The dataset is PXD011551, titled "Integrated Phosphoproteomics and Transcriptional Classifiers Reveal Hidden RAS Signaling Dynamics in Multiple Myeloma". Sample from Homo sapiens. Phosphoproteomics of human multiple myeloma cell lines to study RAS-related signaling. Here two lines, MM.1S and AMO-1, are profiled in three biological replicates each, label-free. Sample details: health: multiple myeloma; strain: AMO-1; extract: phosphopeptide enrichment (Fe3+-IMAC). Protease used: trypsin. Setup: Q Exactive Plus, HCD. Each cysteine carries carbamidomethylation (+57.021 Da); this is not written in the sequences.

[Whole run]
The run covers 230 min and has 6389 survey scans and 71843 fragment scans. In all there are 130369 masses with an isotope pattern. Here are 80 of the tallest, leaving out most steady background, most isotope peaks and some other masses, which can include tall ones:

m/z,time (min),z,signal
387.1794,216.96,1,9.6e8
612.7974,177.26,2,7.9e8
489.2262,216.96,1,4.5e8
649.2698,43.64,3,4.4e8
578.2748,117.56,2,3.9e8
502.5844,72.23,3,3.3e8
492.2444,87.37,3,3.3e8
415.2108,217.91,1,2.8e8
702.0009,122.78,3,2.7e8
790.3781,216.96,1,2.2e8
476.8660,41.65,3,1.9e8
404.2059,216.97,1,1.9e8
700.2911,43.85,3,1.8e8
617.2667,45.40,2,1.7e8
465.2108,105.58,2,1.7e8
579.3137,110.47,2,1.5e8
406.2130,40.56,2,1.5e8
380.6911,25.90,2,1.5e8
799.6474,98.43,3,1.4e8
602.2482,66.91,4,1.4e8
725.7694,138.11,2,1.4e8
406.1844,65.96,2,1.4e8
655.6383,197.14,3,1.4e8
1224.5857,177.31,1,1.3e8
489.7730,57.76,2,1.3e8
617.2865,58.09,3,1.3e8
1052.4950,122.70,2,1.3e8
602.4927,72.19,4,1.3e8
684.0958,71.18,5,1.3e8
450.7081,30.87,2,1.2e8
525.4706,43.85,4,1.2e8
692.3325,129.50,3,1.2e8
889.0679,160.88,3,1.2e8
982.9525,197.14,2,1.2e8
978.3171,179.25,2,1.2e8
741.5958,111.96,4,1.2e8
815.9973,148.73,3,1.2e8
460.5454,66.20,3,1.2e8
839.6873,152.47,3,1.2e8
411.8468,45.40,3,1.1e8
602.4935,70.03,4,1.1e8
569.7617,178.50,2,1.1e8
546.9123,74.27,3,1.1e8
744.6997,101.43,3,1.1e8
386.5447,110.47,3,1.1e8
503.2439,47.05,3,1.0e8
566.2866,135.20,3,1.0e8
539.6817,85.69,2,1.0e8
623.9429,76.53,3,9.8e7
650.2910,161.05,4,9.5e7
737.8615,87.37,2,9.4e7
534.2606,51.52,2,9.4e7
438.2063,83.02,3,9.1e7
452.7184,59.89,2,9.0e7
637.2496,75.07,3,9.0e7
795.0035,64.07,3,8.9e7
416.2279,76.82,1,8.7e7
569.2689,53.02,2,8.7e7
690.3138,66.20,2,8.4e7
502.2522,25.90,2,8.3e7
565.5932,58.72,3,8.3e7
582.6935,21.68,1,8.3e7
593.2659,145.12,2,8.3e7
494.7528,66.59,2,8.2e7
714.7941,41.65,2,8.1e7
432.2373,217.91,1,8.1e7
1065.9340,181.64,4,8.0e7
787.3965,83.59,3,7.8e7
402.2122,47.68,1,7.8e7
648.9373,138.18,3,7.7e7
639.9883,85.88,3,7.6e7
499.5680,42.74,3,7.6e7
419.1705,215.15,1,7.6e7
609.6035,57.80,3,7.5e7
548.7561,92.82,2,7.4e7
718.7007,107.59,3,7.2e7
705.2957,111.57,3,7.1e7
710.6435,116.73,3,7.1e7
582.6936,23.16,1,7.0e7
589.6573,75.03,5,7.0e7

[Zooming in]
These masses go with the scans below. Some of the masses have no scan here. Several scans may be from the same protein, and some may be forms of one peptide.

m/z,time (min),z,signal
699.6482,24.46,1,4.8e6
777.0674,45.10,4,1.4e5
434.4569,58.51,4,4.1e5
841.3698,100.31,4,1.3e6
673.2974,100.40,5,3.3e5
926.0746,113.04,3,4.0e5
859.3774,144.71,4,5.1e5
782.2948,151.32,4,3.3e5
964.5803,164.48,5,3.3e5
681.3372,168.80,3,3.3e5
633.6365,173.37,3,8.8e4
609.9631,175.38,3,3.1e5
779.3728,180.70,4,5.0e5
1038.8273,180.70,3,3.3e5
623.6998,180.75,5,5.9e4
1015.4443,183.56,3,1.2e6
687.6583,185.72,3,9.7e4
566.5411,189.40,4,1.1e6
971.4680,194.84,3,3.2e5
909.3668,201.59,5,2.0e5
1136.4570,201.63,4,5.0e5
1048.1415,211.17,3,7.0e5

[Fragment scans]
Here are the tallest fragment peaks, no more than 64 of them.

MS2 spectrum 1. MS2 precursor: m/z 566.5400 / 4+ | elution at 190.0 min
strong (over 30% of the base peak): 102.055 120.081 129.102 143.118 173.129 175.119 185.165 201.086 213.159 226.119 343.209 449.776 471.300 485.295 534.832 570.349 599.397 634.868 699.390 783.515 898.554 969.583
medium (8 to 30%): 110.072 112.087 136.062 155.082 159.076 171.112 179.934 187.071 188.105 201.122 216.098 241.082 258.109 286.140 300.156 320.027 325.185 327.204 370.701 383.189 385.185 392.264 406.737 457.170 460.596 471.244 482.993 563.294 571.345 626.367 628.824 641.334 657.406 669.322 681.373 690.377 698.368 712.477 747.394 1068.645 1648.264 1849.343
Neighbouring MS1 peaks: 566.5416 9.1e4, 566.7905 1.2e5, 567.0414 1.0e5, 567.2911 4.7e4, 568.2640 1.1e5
Possible sequences:
1. VLNTGS[+79.9663]DVEEAVADALKKPAR (0.70)
2. VLNT[+79.9663]GSDVEEAVADALKKPAR (0.25)
Peak labels (top candidate): 175.119 y1, 343.209 y3, 471.300 y4, 599.397 y5, 712.477 y6, 783.515 y7, 392.264 y7++, 898.554 y8, 449.776 y8++, 969.583 y9, 485.295 y9++, 1068.645 y10, 534.832 y10++, 570.349 y11++, 634.868 y12++, 699.390 y13++, 213.159 b2, 327.204 b3, 690.377 y13-H2O++, 669.322 b7-H3PO4, 185.165 a2, 143.118 int(AV-CO), 159.076 int(TG), 171.112 int(AV), 187.071 int(AD), 201.086 int(EA), 216.098 int(NT), 258.109 int(ADA), 286.140 int(VAD), 300.156 int(EAV), 102.055 E immonium, 112.087 R-NH3 immonium

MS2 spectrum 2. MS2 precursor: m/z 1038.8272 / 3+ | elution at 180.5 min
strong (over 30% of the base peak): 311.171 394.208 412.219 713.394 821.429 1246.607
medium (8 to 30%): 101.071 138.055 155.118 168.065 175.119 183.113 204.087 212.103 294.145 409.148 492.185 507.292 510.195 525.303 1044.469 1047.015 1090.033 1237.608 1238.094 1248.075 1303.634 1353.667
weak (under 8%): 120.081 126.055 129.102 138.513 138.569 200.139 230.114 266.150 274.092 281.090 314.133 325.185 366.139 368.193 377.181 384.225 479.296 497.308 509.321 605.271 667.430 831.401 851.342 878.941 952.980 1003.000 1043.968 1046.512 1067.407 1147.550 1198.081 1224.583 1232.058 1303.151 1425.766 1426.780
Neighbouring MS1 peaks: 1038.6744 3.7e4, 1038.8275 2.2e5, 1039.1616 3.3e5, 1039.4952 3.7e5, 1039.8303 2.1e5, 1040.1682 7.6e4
Possible sequences:
1. S[+79.9663]LQTLPTDSSTFDTDTFCPPRPKPVAR (0.99)
Peak labels: 175.119 y1, 667.430 y6, 509.321 y9++, 1425.766 y12, 713.394 y12++, 821.429 y14++, 878.941 y15++, 1003.000 y17++, 1046.512 y18++, 1090.033 y19++, 1147.550 y20++, 1198.081 y21++, 1246.607 y22++, 1303.151 y23++, 1353.667 y24++, 281.090 b2, 409.148 b3, 510.195 b4, 1237.608 y22-H2O++, 1238.094 y22-NH3++, 183.113 b2-H3PO4, 311.171 b3-H3PO4, 412.219 b4-H3PO4, 492.185 b4-H2O, 525.303 b5-H3PO4, 605.271 b5-H2O, 212.103 int(QT-H2O), 230.114 int(QT), 314.133 int(PTD), 101.071 Q immonium, 120.081 F immonium, 1047.015 y18++ isotope, 1426.780 y12 isotope

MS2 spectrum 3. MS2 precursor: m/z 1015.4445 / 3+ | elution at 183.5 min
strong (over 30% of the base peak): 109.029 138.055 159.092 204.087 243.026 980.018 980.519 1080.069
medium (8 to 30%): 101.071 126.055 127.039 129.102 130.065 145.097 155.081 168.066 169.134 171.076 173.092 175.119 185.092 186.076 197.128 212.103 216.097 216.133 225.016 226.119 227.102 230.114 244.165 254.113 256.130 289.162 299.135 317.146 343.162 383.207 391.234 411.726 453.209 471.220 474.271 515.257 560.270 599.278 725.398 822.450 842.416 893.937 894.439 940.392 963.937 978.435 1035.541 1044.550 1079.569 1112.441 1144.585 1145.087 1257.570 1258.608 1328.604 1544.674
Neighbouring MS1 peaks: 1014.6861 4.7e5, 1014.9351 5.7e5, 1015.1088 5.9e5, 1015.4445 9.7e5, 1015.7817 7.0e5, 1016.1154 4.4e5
Possible sequences:
1. ATTSQATQTEPVWSEAGWGDS[+79.9663]GSHTFPK with an M+1 precursor (0.90)
Peak labels: 244.165 y2, 391.234 y3, 940.392 y8, 1112.441 y10, 173.092 b2, 560.270 b6, 129.102 y1-H2O, 474.271 y4-H2O, 842.416 y8-H3PO4, 1257.570 y12-H3PO4, 1328.604 y13-H3PO4, 1544.674 y15-H3PO4, 963.937 y18-H3PO4++, 155.081 b2-H2O, 256.130 b3-H2O, 343.162 b4-H2O, 471.220 b5-H2O, 145.097 a2, 299.135 int(TSQ-H2O), 317.146 int(TSQ), 383.207 int(PVW), 599.278 int(PVWSE), 101.071 Q immonium, 159.092 W immonium

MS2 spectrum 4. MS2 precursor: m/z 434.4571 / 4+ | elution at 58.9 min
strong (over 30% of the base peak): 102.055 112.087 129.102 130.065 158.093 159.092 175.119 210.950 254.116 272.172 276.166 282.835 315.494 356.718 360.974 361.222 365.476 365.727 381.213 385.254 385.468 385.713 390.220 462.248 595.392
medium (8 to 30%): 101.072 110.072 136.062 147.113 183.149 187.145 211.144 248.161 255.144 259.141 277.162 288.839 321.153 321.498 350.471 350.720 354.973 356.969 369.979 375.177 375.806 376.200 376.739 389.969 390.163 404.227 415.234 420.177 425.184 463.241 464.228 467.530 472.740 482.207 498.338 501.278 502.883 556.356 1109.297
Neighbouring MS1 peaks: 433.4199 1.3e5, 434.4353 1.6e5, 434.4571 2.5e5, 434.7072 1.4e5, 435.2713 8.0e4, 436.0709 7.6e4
Possible sequences: unknown

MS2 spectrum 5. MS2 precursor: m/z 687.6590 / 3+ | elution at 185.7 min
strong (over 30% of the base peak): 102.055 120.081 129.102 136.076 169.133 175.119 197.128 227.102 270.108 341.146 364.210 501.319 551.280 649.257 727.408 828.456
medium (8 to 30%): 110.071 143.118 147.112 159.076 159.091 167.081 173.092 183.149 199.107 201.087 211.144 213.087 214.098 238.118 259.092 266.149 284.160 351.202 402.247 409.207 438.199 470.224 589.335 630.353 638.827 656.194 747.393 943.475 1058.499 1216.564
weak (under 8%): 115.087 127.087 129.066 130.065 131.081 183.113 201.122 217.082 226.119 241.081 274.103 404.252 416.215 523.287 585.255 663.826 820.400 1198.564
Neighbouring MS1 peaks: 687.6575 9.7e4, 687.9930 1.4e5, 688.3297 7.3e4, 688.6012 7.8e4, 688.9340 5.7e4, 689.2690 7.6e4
Possible sequences:
1. AES[+79.9663]APLPVSADDTPEVLNR (0.99)
Peak labels: 175.119 y1, 402.247 y3, 501.319 y4, 630.353 y5, 727.408 y6, 364.210 y6++, 828.456 y7, 943.475 y8, 1058.499 y9, 1216.564 y11, 201.087 b2, 649.257 b6, 1198.564 y11-H2O, 270.108 b3-H3PO4, 341.146 b4-H3PO4, 438.199 b5-H3PO4, 551.280 b6-H3PO4, 747.393 b8-H3PO4, 173.092 a2, 131.081 int(SA-CO), 159.076 int(SA), 169.133 int(PV-CO), 183.149 int(PL-CO), 197.128 int(PV), 199.107 int(TP), 211.144 int(PL), 217.082 int(DT), 227.102 int(PE), 266.149 int(PVS-H2O), 274.103 int(SAD), 284.160 int(PVS), 470.224 int(PVSAD), 585.255 int(PVSADD), 102.055 E immonium

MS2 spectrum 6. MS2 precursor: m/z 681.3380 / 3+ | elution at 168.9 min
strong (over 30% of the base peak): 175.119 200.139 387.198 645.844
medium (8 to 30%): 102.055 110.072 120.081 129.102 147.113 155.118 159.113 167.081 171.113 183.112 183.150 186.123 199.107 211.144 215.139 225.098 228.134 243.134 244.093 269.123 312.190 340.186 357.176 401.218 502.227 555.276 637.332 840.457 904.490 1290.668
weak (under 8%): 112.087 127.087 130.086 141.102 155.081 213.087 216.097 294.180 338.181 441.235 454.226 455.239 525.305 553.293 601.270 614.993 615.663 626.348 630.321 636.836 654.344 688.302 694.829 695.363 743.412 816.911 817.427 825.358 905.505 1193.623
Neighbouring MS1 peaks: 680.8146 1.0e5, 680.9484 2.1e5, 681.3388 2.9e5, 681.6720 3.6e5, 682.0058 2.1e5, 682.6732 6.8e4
Possible sequences:
1. TPLENVPGNLS[+79.9663]PIKDPDR (0.99)
Peak labels: 175.119 y1, 387.198 y3, 502.227 y4, 630.321 y5, 743.412 y6, 840.457 y7, 694.829 y12++, 199.107 b2, 312.190 b3, 441.235 b4, 555.276 b5, 654.344 b6, 455.239 y8-H3PO4++, 1193.623 y11-H3PO4, 1290.668 y12-H3PO4, 645.844 y12-H3PO4++, 816.911 y15-H3PO4++, 294.180 b3-H2O, 171.113 a2, 626.348 a6, 127.087 int(PG-CO), 155.081 int(PG), 183.150 int(PL-CO), 200.139 int(NL-CO), 211.144 int(PL), 213.087 int(DP), 215.139 int(LE-CO), 216.097 int(EN-CO), 228.134 int(NL), 243.134 int(LE), 244.093 int(EN), 269.123 int(PGN), 340.186 int(PLE), 357.176 int(LEN), 454.226 int(PLEN), 102.055 E immonium, 112.087 R-NH3 immonium

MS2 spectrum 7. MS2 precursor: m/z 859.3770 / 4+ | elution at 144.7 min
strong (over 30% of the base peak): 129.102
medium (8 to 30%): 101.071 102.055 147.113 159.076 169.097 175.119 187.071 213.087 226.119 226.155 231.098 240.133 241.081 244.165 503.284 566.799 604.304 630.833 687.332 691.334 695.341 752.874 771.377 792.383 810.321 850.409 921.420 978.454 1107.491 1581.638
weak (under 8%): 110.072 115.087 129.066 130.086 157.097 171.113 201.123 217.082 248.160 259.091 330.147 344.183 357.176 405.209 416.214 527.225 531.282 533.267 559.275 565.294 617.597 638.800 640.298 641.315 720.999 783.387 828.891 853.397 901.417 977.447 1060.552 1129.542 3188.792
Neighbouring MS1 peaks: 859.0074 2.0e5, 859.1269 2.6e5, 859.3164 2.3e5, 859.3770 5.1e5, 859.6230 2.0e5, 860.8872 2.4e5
Possible sequences:
1. SDSIRPALNS[+79.9663]PVERPSS[+79.9663]DQEEGETSAQTER with an M+2 precursor (0.35)
2. SDSIRPALNS[+79.9663]PVERPS[+79.9663]SDQEEGETSAQTER with an M+2 precursor (0.30)
3. something else (0.35)
Peak labels (top candidate): 175.119 y1, 405.209 y3, 533.267 y4, 604.304 y5, 691.334 y6, 792.383 y7, 921.420 y8, 978.454 y9, 1107.491 y10, 559.275 b5, 850.409 b15++, 101.071 Q immonium, 102.055 E immonium

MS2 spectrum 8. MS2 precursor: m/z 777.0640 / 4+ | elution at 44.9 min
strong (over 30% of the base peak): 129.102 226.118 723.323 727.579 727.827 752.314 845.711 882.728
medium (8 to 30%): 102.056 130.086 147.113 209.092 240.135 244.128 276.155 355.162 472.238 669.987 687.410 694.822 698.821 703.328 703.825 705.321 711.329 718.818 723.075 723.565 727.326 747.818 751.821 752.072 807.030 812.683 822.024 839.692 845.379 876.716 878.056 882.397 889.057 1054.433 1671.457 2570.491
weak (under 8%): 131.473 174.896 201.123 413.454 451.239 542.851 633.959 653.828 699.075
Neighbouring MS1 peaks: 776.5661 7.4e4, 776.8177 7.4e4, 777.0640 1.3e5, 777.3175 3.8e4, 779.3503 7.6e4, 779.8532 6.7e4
Possible sequences: not identified

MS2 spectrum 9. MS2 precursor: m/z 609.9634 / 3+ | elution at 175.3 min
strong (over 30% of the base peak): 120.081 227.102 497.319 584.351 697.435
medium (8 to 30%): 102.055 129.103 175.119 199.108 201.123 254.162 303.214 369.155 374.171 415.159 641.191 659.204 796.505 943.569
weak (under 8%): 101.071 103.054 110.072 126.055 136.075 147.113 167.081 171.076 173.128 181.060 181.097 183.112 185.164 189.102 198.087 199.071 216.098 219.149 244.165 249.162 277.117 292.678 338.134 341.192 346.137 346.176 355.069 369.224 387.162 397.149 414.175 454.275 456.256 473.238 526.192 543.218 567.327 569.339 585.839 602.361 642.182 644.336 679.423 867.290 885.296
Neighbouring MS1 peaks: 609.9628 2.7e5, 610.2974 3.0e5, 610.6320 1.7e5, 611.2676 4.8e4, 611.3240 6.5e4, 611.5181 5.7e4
Possible sequences:
1. QSS[+79.9663]FEPEFVISPRPK (0.95)
Peak labels: 147.113 y1, 244.165 y2, 497.319 y4, 249.162 y4++, 584.351 y5, 292.678 y5++, 697.435 y6, 796.505 y7, 943.569 y8, 216.098 b2, 659.204 b5, 885.296 b7, 129.103 y1-H2O, 567.327 y5-NH3, 679.423 y6-H2O, 198.087 b2-H2O, 199.071 b2-NH3, 641.191 b5-H2O, 642.182 b5-NH3, 867.290 b7-H2O, 101.071 a1, 173.128 int(IS-CO), 183.112 int(IS-H2O), 199.108 int(EP-CO), 201.123 int(IS), 227.102 int(EP), 254.162 int(PR), 277.117 int(FE), 341.192 int(SPR), 374.171 int(FEP), 454.275 int(ISPR), 473.238 int(PEFV), 102.055 E immonium, 120.081 F immonium

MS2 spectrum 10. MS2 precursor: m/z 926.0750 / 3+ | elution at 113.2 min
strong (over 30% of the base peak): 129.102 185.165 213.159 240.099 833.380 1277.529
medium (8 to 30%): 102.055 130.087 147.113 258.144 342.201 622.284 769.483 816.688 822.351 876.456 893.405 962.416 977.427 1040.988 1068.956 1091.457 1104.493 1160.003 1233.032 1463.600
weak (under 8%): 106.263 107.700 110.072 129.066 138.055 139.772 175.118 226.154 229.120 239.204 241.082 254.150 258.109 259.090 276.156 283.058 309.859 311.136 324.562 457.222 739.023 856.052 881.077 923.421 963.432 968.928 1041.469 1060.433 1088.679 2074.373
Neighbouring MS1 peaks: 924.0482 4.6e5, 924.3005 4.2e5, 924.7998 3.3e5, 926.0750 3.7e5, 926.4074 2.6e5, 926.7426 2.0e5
Possible sequences:
1. LVEQANS[+79.9663]PKHQWGEEEPNSQMEK with an M+1 precursor (0.98)
Peak labels: 147.113 y1, 276.156 y2, 622.284 y5, 833.380 y7, 962.416 y8, 1091.457 y9, 1277.529 y11, 1463.600 y12, 977.427 y16++, 213.159 b2, 342.201 b3, 822.351 b7, 129.102 y1-H2O, 130.087 y1-NH3, 258.144 y2-H2O, 968.928 y16-NH3++, 1104.493 y19-H3PO4++, 1233.032 y21-H3PO4++, 1068.956 b18-NH3++, 185.165 a2, 226.154 int(PK), 229.120 int(VE), 240.099 int(EQ-H2O), 241.082 int(EE-H2O), 258.109 int(EQ), 259.090 int(EE), 102.055 E immonium, 110.072 H immonium

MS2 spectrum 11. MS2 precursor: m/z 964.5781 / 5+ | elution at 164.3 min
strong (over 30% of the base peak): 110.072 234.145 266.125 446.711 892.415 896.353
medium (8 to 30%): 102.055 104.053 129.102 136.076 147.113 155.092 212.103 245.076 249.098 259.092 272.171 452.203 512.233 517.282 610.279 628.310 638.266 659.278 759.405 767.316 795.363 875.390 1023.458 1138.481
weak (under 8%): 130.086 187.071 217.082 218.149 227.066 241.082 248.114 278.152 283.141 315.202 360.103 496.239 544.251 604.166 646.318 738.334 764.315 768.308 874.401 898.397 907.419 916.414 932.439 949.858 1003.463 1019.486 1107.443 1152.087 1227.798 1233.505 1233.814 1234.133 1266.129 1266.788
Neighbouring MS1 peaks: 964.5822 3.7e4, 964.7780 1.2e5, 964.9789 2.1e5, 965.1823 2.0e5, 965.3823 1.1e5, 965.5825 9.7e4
Possible sequences:
1. HQWGEEEPNS[+79.9663]QMEKDHNSEDEDEDKYADDIDMPGQNFDSK (0.50)
2. HQWGEEEPNSQMEKDHNS[+79.9663]EDEDEDKYADDIDMPGQNFDSK (0.35)
3. something else (0.15)
Peak labels (top candidate): 147.113 y1, 234.145 y2, 496.239 y4, 610.279 y5, 738.334 y6, 795.363 y7, 892.415 y8, 446.711 y8++, 1023.458 y9, 512.233 y9++, 1138.481 y10, 266.125 b2, 452.203 b3, 638.266 b5, 767.316 b6, 896.353 b7, 1107.443 b9, 1227.798 b30+++, 1266.129 b31+++, 129.102 y1-H2O, 130.086 y1-NH3, 874.401 y8-H2O, 875.390 y8-NH3, 248.114 b2-H2O, 249.098 b2-NH3, 187.071 int(GE), 212.103 int(PN), 217.082 int(SE), 227.066 int(ED-H2O), 241.082 int(EE-H2O), 245.076 int(ED), 259.092 int(EE), 283.141 int(PGQ), 360.103 int(DED), 544.251 int(PGQNF), 659.278 int(PGQNFD), 102.055 E immonium, 104.053 M immonium, 110.072 H immonium, 136.076 Y immonium

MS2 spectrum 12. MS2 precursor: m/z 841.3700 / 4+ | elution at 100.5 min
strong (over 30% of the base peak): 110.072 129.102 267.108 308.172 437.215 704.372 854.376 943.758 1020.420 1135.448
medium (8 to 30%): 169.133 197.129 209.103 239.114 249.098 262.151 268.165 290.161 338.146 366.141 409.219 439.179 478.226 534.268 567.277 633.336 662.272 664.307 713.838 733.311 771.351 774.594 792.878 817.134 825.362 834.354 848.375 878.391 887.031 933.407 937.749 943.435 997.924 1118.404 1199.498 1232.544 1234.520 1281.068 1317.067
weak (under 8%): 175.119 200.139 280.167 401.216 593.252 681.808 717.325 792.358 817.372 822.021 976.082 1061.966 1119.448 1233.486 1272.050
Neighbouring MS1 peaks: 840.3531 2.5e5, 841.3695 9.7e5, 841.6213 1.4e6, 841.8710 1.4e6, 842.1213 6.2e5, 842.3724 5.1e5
Possible sequences:
1. VAHEPVAPPEDKESESEAKVDGETAS[+79.9663]DSESR (0.98)
Peak labels: 175.119 y1, 262.151 y2, 478.226 y4, 593.252 y5, 1118.404 y10, 887.031 y24+++, 976.082 y27+++, 308.172 b3, 437.215 b4, 534.268 b5, 633.336 b6, 704.372 b7, 401.216 b8++, 662.272 y6-H3PO4, 733.311 y7-H3PO4, 834.354 y8-H3PO4, 1020.420 y10-H3PO4, 1135.448 y11-H3PO4, 1234.520 y12-H3PO4, 681.808 y13-H3PO4++, 717.325 y14-H3PO4++, 825.362 y16-H3PO4++, 933.407 y18-H3PO4++, 997.924 y19-H3PO4++, 1061.966 y20-H3PO4++, 1232.544 y23-H3PO4++, 1281.068 y24-H3PO4++, 290.161 b3-H2O, 943.435 b18-NH3++, 409.219 a4, 169.133 int(PV-CO), 197.129 int(PV), 200.139 int(AK), 209.103 int(AH), 239.114 int(HE-CO), 249.098 int(HE-H2O), 267.108 int(HE), 268.165 int(PVA), 338.146 int(AHE), 567.277 int(PPEDK), 110.072 H immonium

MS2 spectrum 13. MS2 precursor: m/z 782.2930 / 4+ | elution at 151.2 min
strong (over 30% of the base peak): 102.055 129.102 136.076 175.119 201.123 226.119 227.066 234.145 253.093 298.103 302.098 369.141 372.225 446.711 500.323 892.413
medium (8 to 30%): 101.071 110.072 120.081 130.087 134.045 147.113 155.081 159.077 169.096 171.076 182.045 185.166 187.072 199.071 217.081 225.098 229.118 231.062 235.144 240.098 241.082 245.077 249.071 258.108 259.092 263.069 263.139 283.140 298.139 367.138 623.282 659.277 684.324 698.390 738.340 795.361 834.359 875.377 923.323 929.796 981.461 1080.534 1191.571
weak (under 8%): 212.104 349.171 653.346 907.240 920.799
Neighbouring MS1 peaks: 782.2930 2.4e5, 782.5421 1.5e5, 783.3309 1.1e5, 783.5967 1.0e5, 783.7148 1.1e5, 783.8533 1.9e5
Possible sequences:
1. DHNS[+79.9663]EDEDEDKYADDIDM[+15.9949]PGQNFDSK with an M+1 precursor (0.85)
2. DHNSEDEDEDKY[+79.9663]ADDIDM[+15.9949]PGQNFDSK with an M+1 precursor (0.05)
Peak labels (top candidate): 147.113 y1, 234.145 y2, 349.171 y3, 738.340 y6, 795.361 y7, 892.413 y8, 446.711 y8++, 253.093 b2, 367.138 b3, 907.240 b7, 929.796 b15++, 129.102 y1-H2O, 130.087 y1-NH3, 920.799 b15-H2O++, 225.098 a2, 283.140 int(PGQ), 302.098 int(ADD), 659.277 int(PGQNFD), 101.071 Q immonium, 102.055 E immonium, 110.072 H immonium, 120.081 F immonium, 136.076 Y immonium

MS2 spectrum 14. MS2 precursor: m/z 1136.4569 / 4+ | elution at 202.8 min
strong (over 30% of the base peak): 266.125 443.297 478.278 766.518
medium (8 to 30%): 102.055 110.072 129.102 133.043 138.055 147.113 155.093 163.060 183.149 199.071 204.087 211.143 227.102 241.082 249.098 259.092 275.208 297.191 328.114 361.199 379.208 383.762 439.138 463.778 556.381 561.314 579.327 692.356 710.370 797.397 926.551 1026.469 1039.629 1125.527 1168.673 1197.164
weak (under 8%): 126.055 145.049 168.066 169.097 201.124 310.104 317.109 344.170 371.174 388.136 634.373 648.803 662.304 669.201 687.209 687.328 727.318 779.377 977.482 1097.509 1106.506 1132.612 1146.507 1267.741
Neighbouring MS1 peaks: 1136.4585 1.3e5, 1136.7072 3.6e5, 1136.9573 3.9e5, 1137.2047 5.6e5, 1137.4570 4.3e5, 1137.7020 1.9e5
Possible sequences:
1. HQIVTMSNDVS[+79.9663]EEES[+79.9663]EEEEEDS[+79.9663]DEEEVELCPILPAKK (0.95)
Peak labels: 147.113 y1, 275.208 y2, 443.297 y4, 556.381 y5, 766.518 y7, 383.762 y7++, 926.551 y8, 463.778 y8++, 1039.629 y9, 1168.673 y10, 1267.741 y11, 634.373 y11++, 266.125 b2, 379.208 b3, 478.278 b4, 579.327 b5, 710.370 b6, 797.397 b7, 1026.469 b9, 1125.527 b10, 129.102 y1-H2O, 977.482 y17-H3PO4++, 1146.507 y19-H2O++, 249.098 b2-NH3, 361.199 b3-H2O, 561.314 b5-H2O, 692.356 b6-H2O, 779.377 b7-H2O, 662.304 b12-H3PO4++, 169.097 int(PA), 183.149 int(PI-CO), 201.124 int(VT), 211.143 int(PI), 241.082 int(EE-H2O), 259.092 int(EE), 297.191 int(PAK), 317.109 int(SND), 371.174 int(LCP), 388.136 int(EEE), 102.055 E immonium, 110.072 H immonium, 133.043 C(cam) immonium

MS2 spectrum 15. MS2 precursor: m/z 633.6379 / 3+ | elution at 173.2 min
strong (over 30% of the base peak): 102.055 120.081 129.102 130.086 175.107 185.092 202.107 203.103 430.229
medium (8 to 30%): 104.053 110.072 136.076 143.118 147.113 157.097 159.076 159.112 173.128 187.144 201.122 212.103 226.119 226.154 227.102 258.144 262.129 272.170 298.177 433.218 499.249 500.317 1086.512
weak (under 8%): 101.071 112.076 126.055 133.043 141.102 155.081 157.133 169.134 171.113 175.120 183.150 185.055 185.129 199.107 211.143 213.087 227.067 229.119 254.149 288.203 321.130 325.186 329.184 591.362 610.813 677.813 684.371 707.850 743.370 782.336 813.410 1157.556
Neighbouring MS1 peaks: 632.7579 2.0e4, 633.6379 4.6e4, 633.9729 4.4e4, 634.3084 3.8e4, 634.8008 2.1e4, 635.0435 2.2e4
Possible sequences:
1. TTLASAVACLEGKS[+79.9663]PGEK (0.99)
Peak labels: 147.113 y1, 430.229 y4, 782.336 y7, 677.813 y12++, 203.103 b2, 129.102 y1-H2O, 130.086 y1-NH3, 258.144 y2-H2O, 499.249 y5-H3PO4, 684.371 y7-H3PO4, 813.410 y8-H3PO4, 1157.556 y11-H3PO4, 707.850 y14-H3PO4++, 743.370 y15-H3PO4++, 185.092 b2-H2O, 298.177 b3-H2O, 175.107 a2, 329.184 int(ASAV), 102.055 E immonium, 133.043 C(cam) immonium

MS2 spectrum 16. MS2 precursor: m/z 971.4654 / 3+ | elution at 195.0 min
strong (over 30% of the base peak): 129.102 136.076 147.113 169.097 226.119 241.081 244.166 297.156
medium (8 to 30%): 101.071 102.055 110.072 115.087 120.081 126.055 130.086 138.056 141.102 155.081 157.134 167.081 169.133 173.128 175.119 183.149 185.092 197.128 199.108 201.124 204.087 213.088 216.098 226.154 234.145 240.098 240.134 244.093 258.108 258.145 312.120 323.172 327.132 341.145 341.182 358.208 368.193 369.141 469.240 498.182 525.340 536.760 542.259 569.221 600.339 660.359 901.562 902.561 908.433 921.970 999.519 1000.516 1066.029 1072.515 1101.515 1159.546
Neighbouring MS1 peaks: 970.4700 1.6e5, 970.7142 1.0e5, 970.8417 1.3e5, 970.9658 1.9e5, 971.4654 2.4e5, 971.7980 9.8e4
Possible sequences:
1. SLGTGAPVIES[+79.9663]PYGETISPEDAPESISK with an M+1 precursor (0.60)
2. SLGTGAPVIESPYGET[+79.9663]ISPEDAPESISK with an M+1 precursor (0.10)
3. SLGT[+79.9663]GAPVIESPYGETISPEDAPESISK with an M+1 precursor (0.05)
4. something else (0.25)
Peak labels (top candidate): 147.113 y1, 234.145 y2, 660.359 y6, 1072.515 y10, 536.760 y10++, 1159.546 y11, 201.124 b2, 258.145 b3, 129.102 y1-H2O, 130.086 y1-NH3, 240.134 b3-H2O, 341.182 b4-H2O, 469.240 b6-H2O, 173.128 a2, 216.098 int(GTG), 226.119 int(GAP), 102.055 E immonium, 136.076 Y immonium

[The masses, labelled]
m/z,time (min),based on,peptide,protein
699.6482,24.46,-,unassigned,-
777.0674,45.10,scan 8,unassigned,-
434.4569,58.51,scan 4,unassigned,-
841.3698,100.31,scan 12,VAHEPVAPPEDKESESEAKVDGETAS[+79.9663]DSESR,CDS2
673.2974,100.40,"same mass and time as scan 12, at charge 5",VAHEPVAPPEDKESESEAKVDGETAS[+79.9663]DSESR,CDS2
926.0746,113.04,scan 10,LVEQANS[+79.9663]PKHQWGEEEPNSQMEK with an M+1 precursor,SLU7
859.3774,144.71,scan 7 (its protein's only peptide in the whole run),SDSIRPALNS[+79.9663]PVERPSS[+79.9663]DQEEGETSAQTER with an M+2 precursor (only a guess),"AMFR, if the peptide is right (rests on one peptide)"
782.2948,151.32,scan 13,DHNS[+79.9663]EDEDEDKYADDIDM[+15.9949]PGQNFDSK with an M+1 precursor (site uncertain),SLU7
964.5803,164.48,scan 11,HQWGEEEPNS[+79.9663]QMEKDHNSEDEDEDKYADDIDMPGQNFDSK (site uncertain),SLU7
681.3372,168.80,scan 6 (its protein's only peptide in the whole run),TPLENVPGNLS[+79.9663]PIKDPDR,NBEA (rests on one peptide)
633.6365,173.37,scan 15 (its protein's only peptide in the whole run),TTLASAVACLEGKS[+79.9663]PGEK,BRAP (rests on one peptide)
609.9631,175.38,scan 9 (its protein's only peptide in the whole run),QSS[+79.9663]FEPEFVISPRPK,RMI1 (rests on one peptide)
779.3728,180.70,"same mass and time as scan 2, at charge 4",S[+79.9663]LQTLPTDSSTFDTDTFCPPRPKPVAR,MIEF1
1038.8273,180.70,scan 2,S[+79.9663]LQTLPTDSSTFDTDTFCPPRPKPVAR,MIEF1
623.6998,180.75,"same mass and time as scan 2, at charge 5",S[+79.9663]LQTLPTDSSTFDTDTFCPPRPKPVAR,MIEF1
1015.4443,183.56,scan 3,ATTSQATQTEPVWSEAGWGDS[+79.9663]GSHTFPK with an M+1 precursor,-
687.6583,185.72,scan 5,AES[+79.9663]APLPVSADDTPEVLNR,CDS2
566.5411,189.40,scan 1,VLNTGS[+79.9663]DVEEAVADALKKPAR (site uncertain),CLASP2
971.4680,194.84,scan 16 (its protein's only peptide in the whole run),SLGTGAPVIES[+79.9663]PYGETISPEDAPESISK with an M+1 precursor (uncertain),"CSTF2, if the peptide is right (rests on one peptide)"
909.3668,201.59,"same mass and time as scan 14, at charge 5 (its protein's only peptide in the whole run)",HQIVTMSNDVS[+79.9663]EEES[+79.9663]EEEEEDS[+79.9663]DEEEVELCPILPAKK,NPM3 (rests on one peptide)
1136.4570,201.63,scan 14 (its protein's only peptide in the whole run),HQIVTMSNDVS[+79.9663]EEES[+79.9663]EEEEEDS[+79.9663]DEEEVELCPILPAKK,NPM3 (rests on one peptide)
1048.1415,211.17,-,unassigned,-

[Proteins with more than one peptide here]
- Scans 5 and 12: 2 peptides of Phosphatidate cytidylyltransferase 2 (CDS2, O95674). These scans cover residues 8-57 of its 445 residues.
- Scans 10, 11 and 13: 3 peptides of Pre-mRNA-splicing factor SLU7 (SLU7, O95391). These scans cover residues 209-257 of its 586 residues.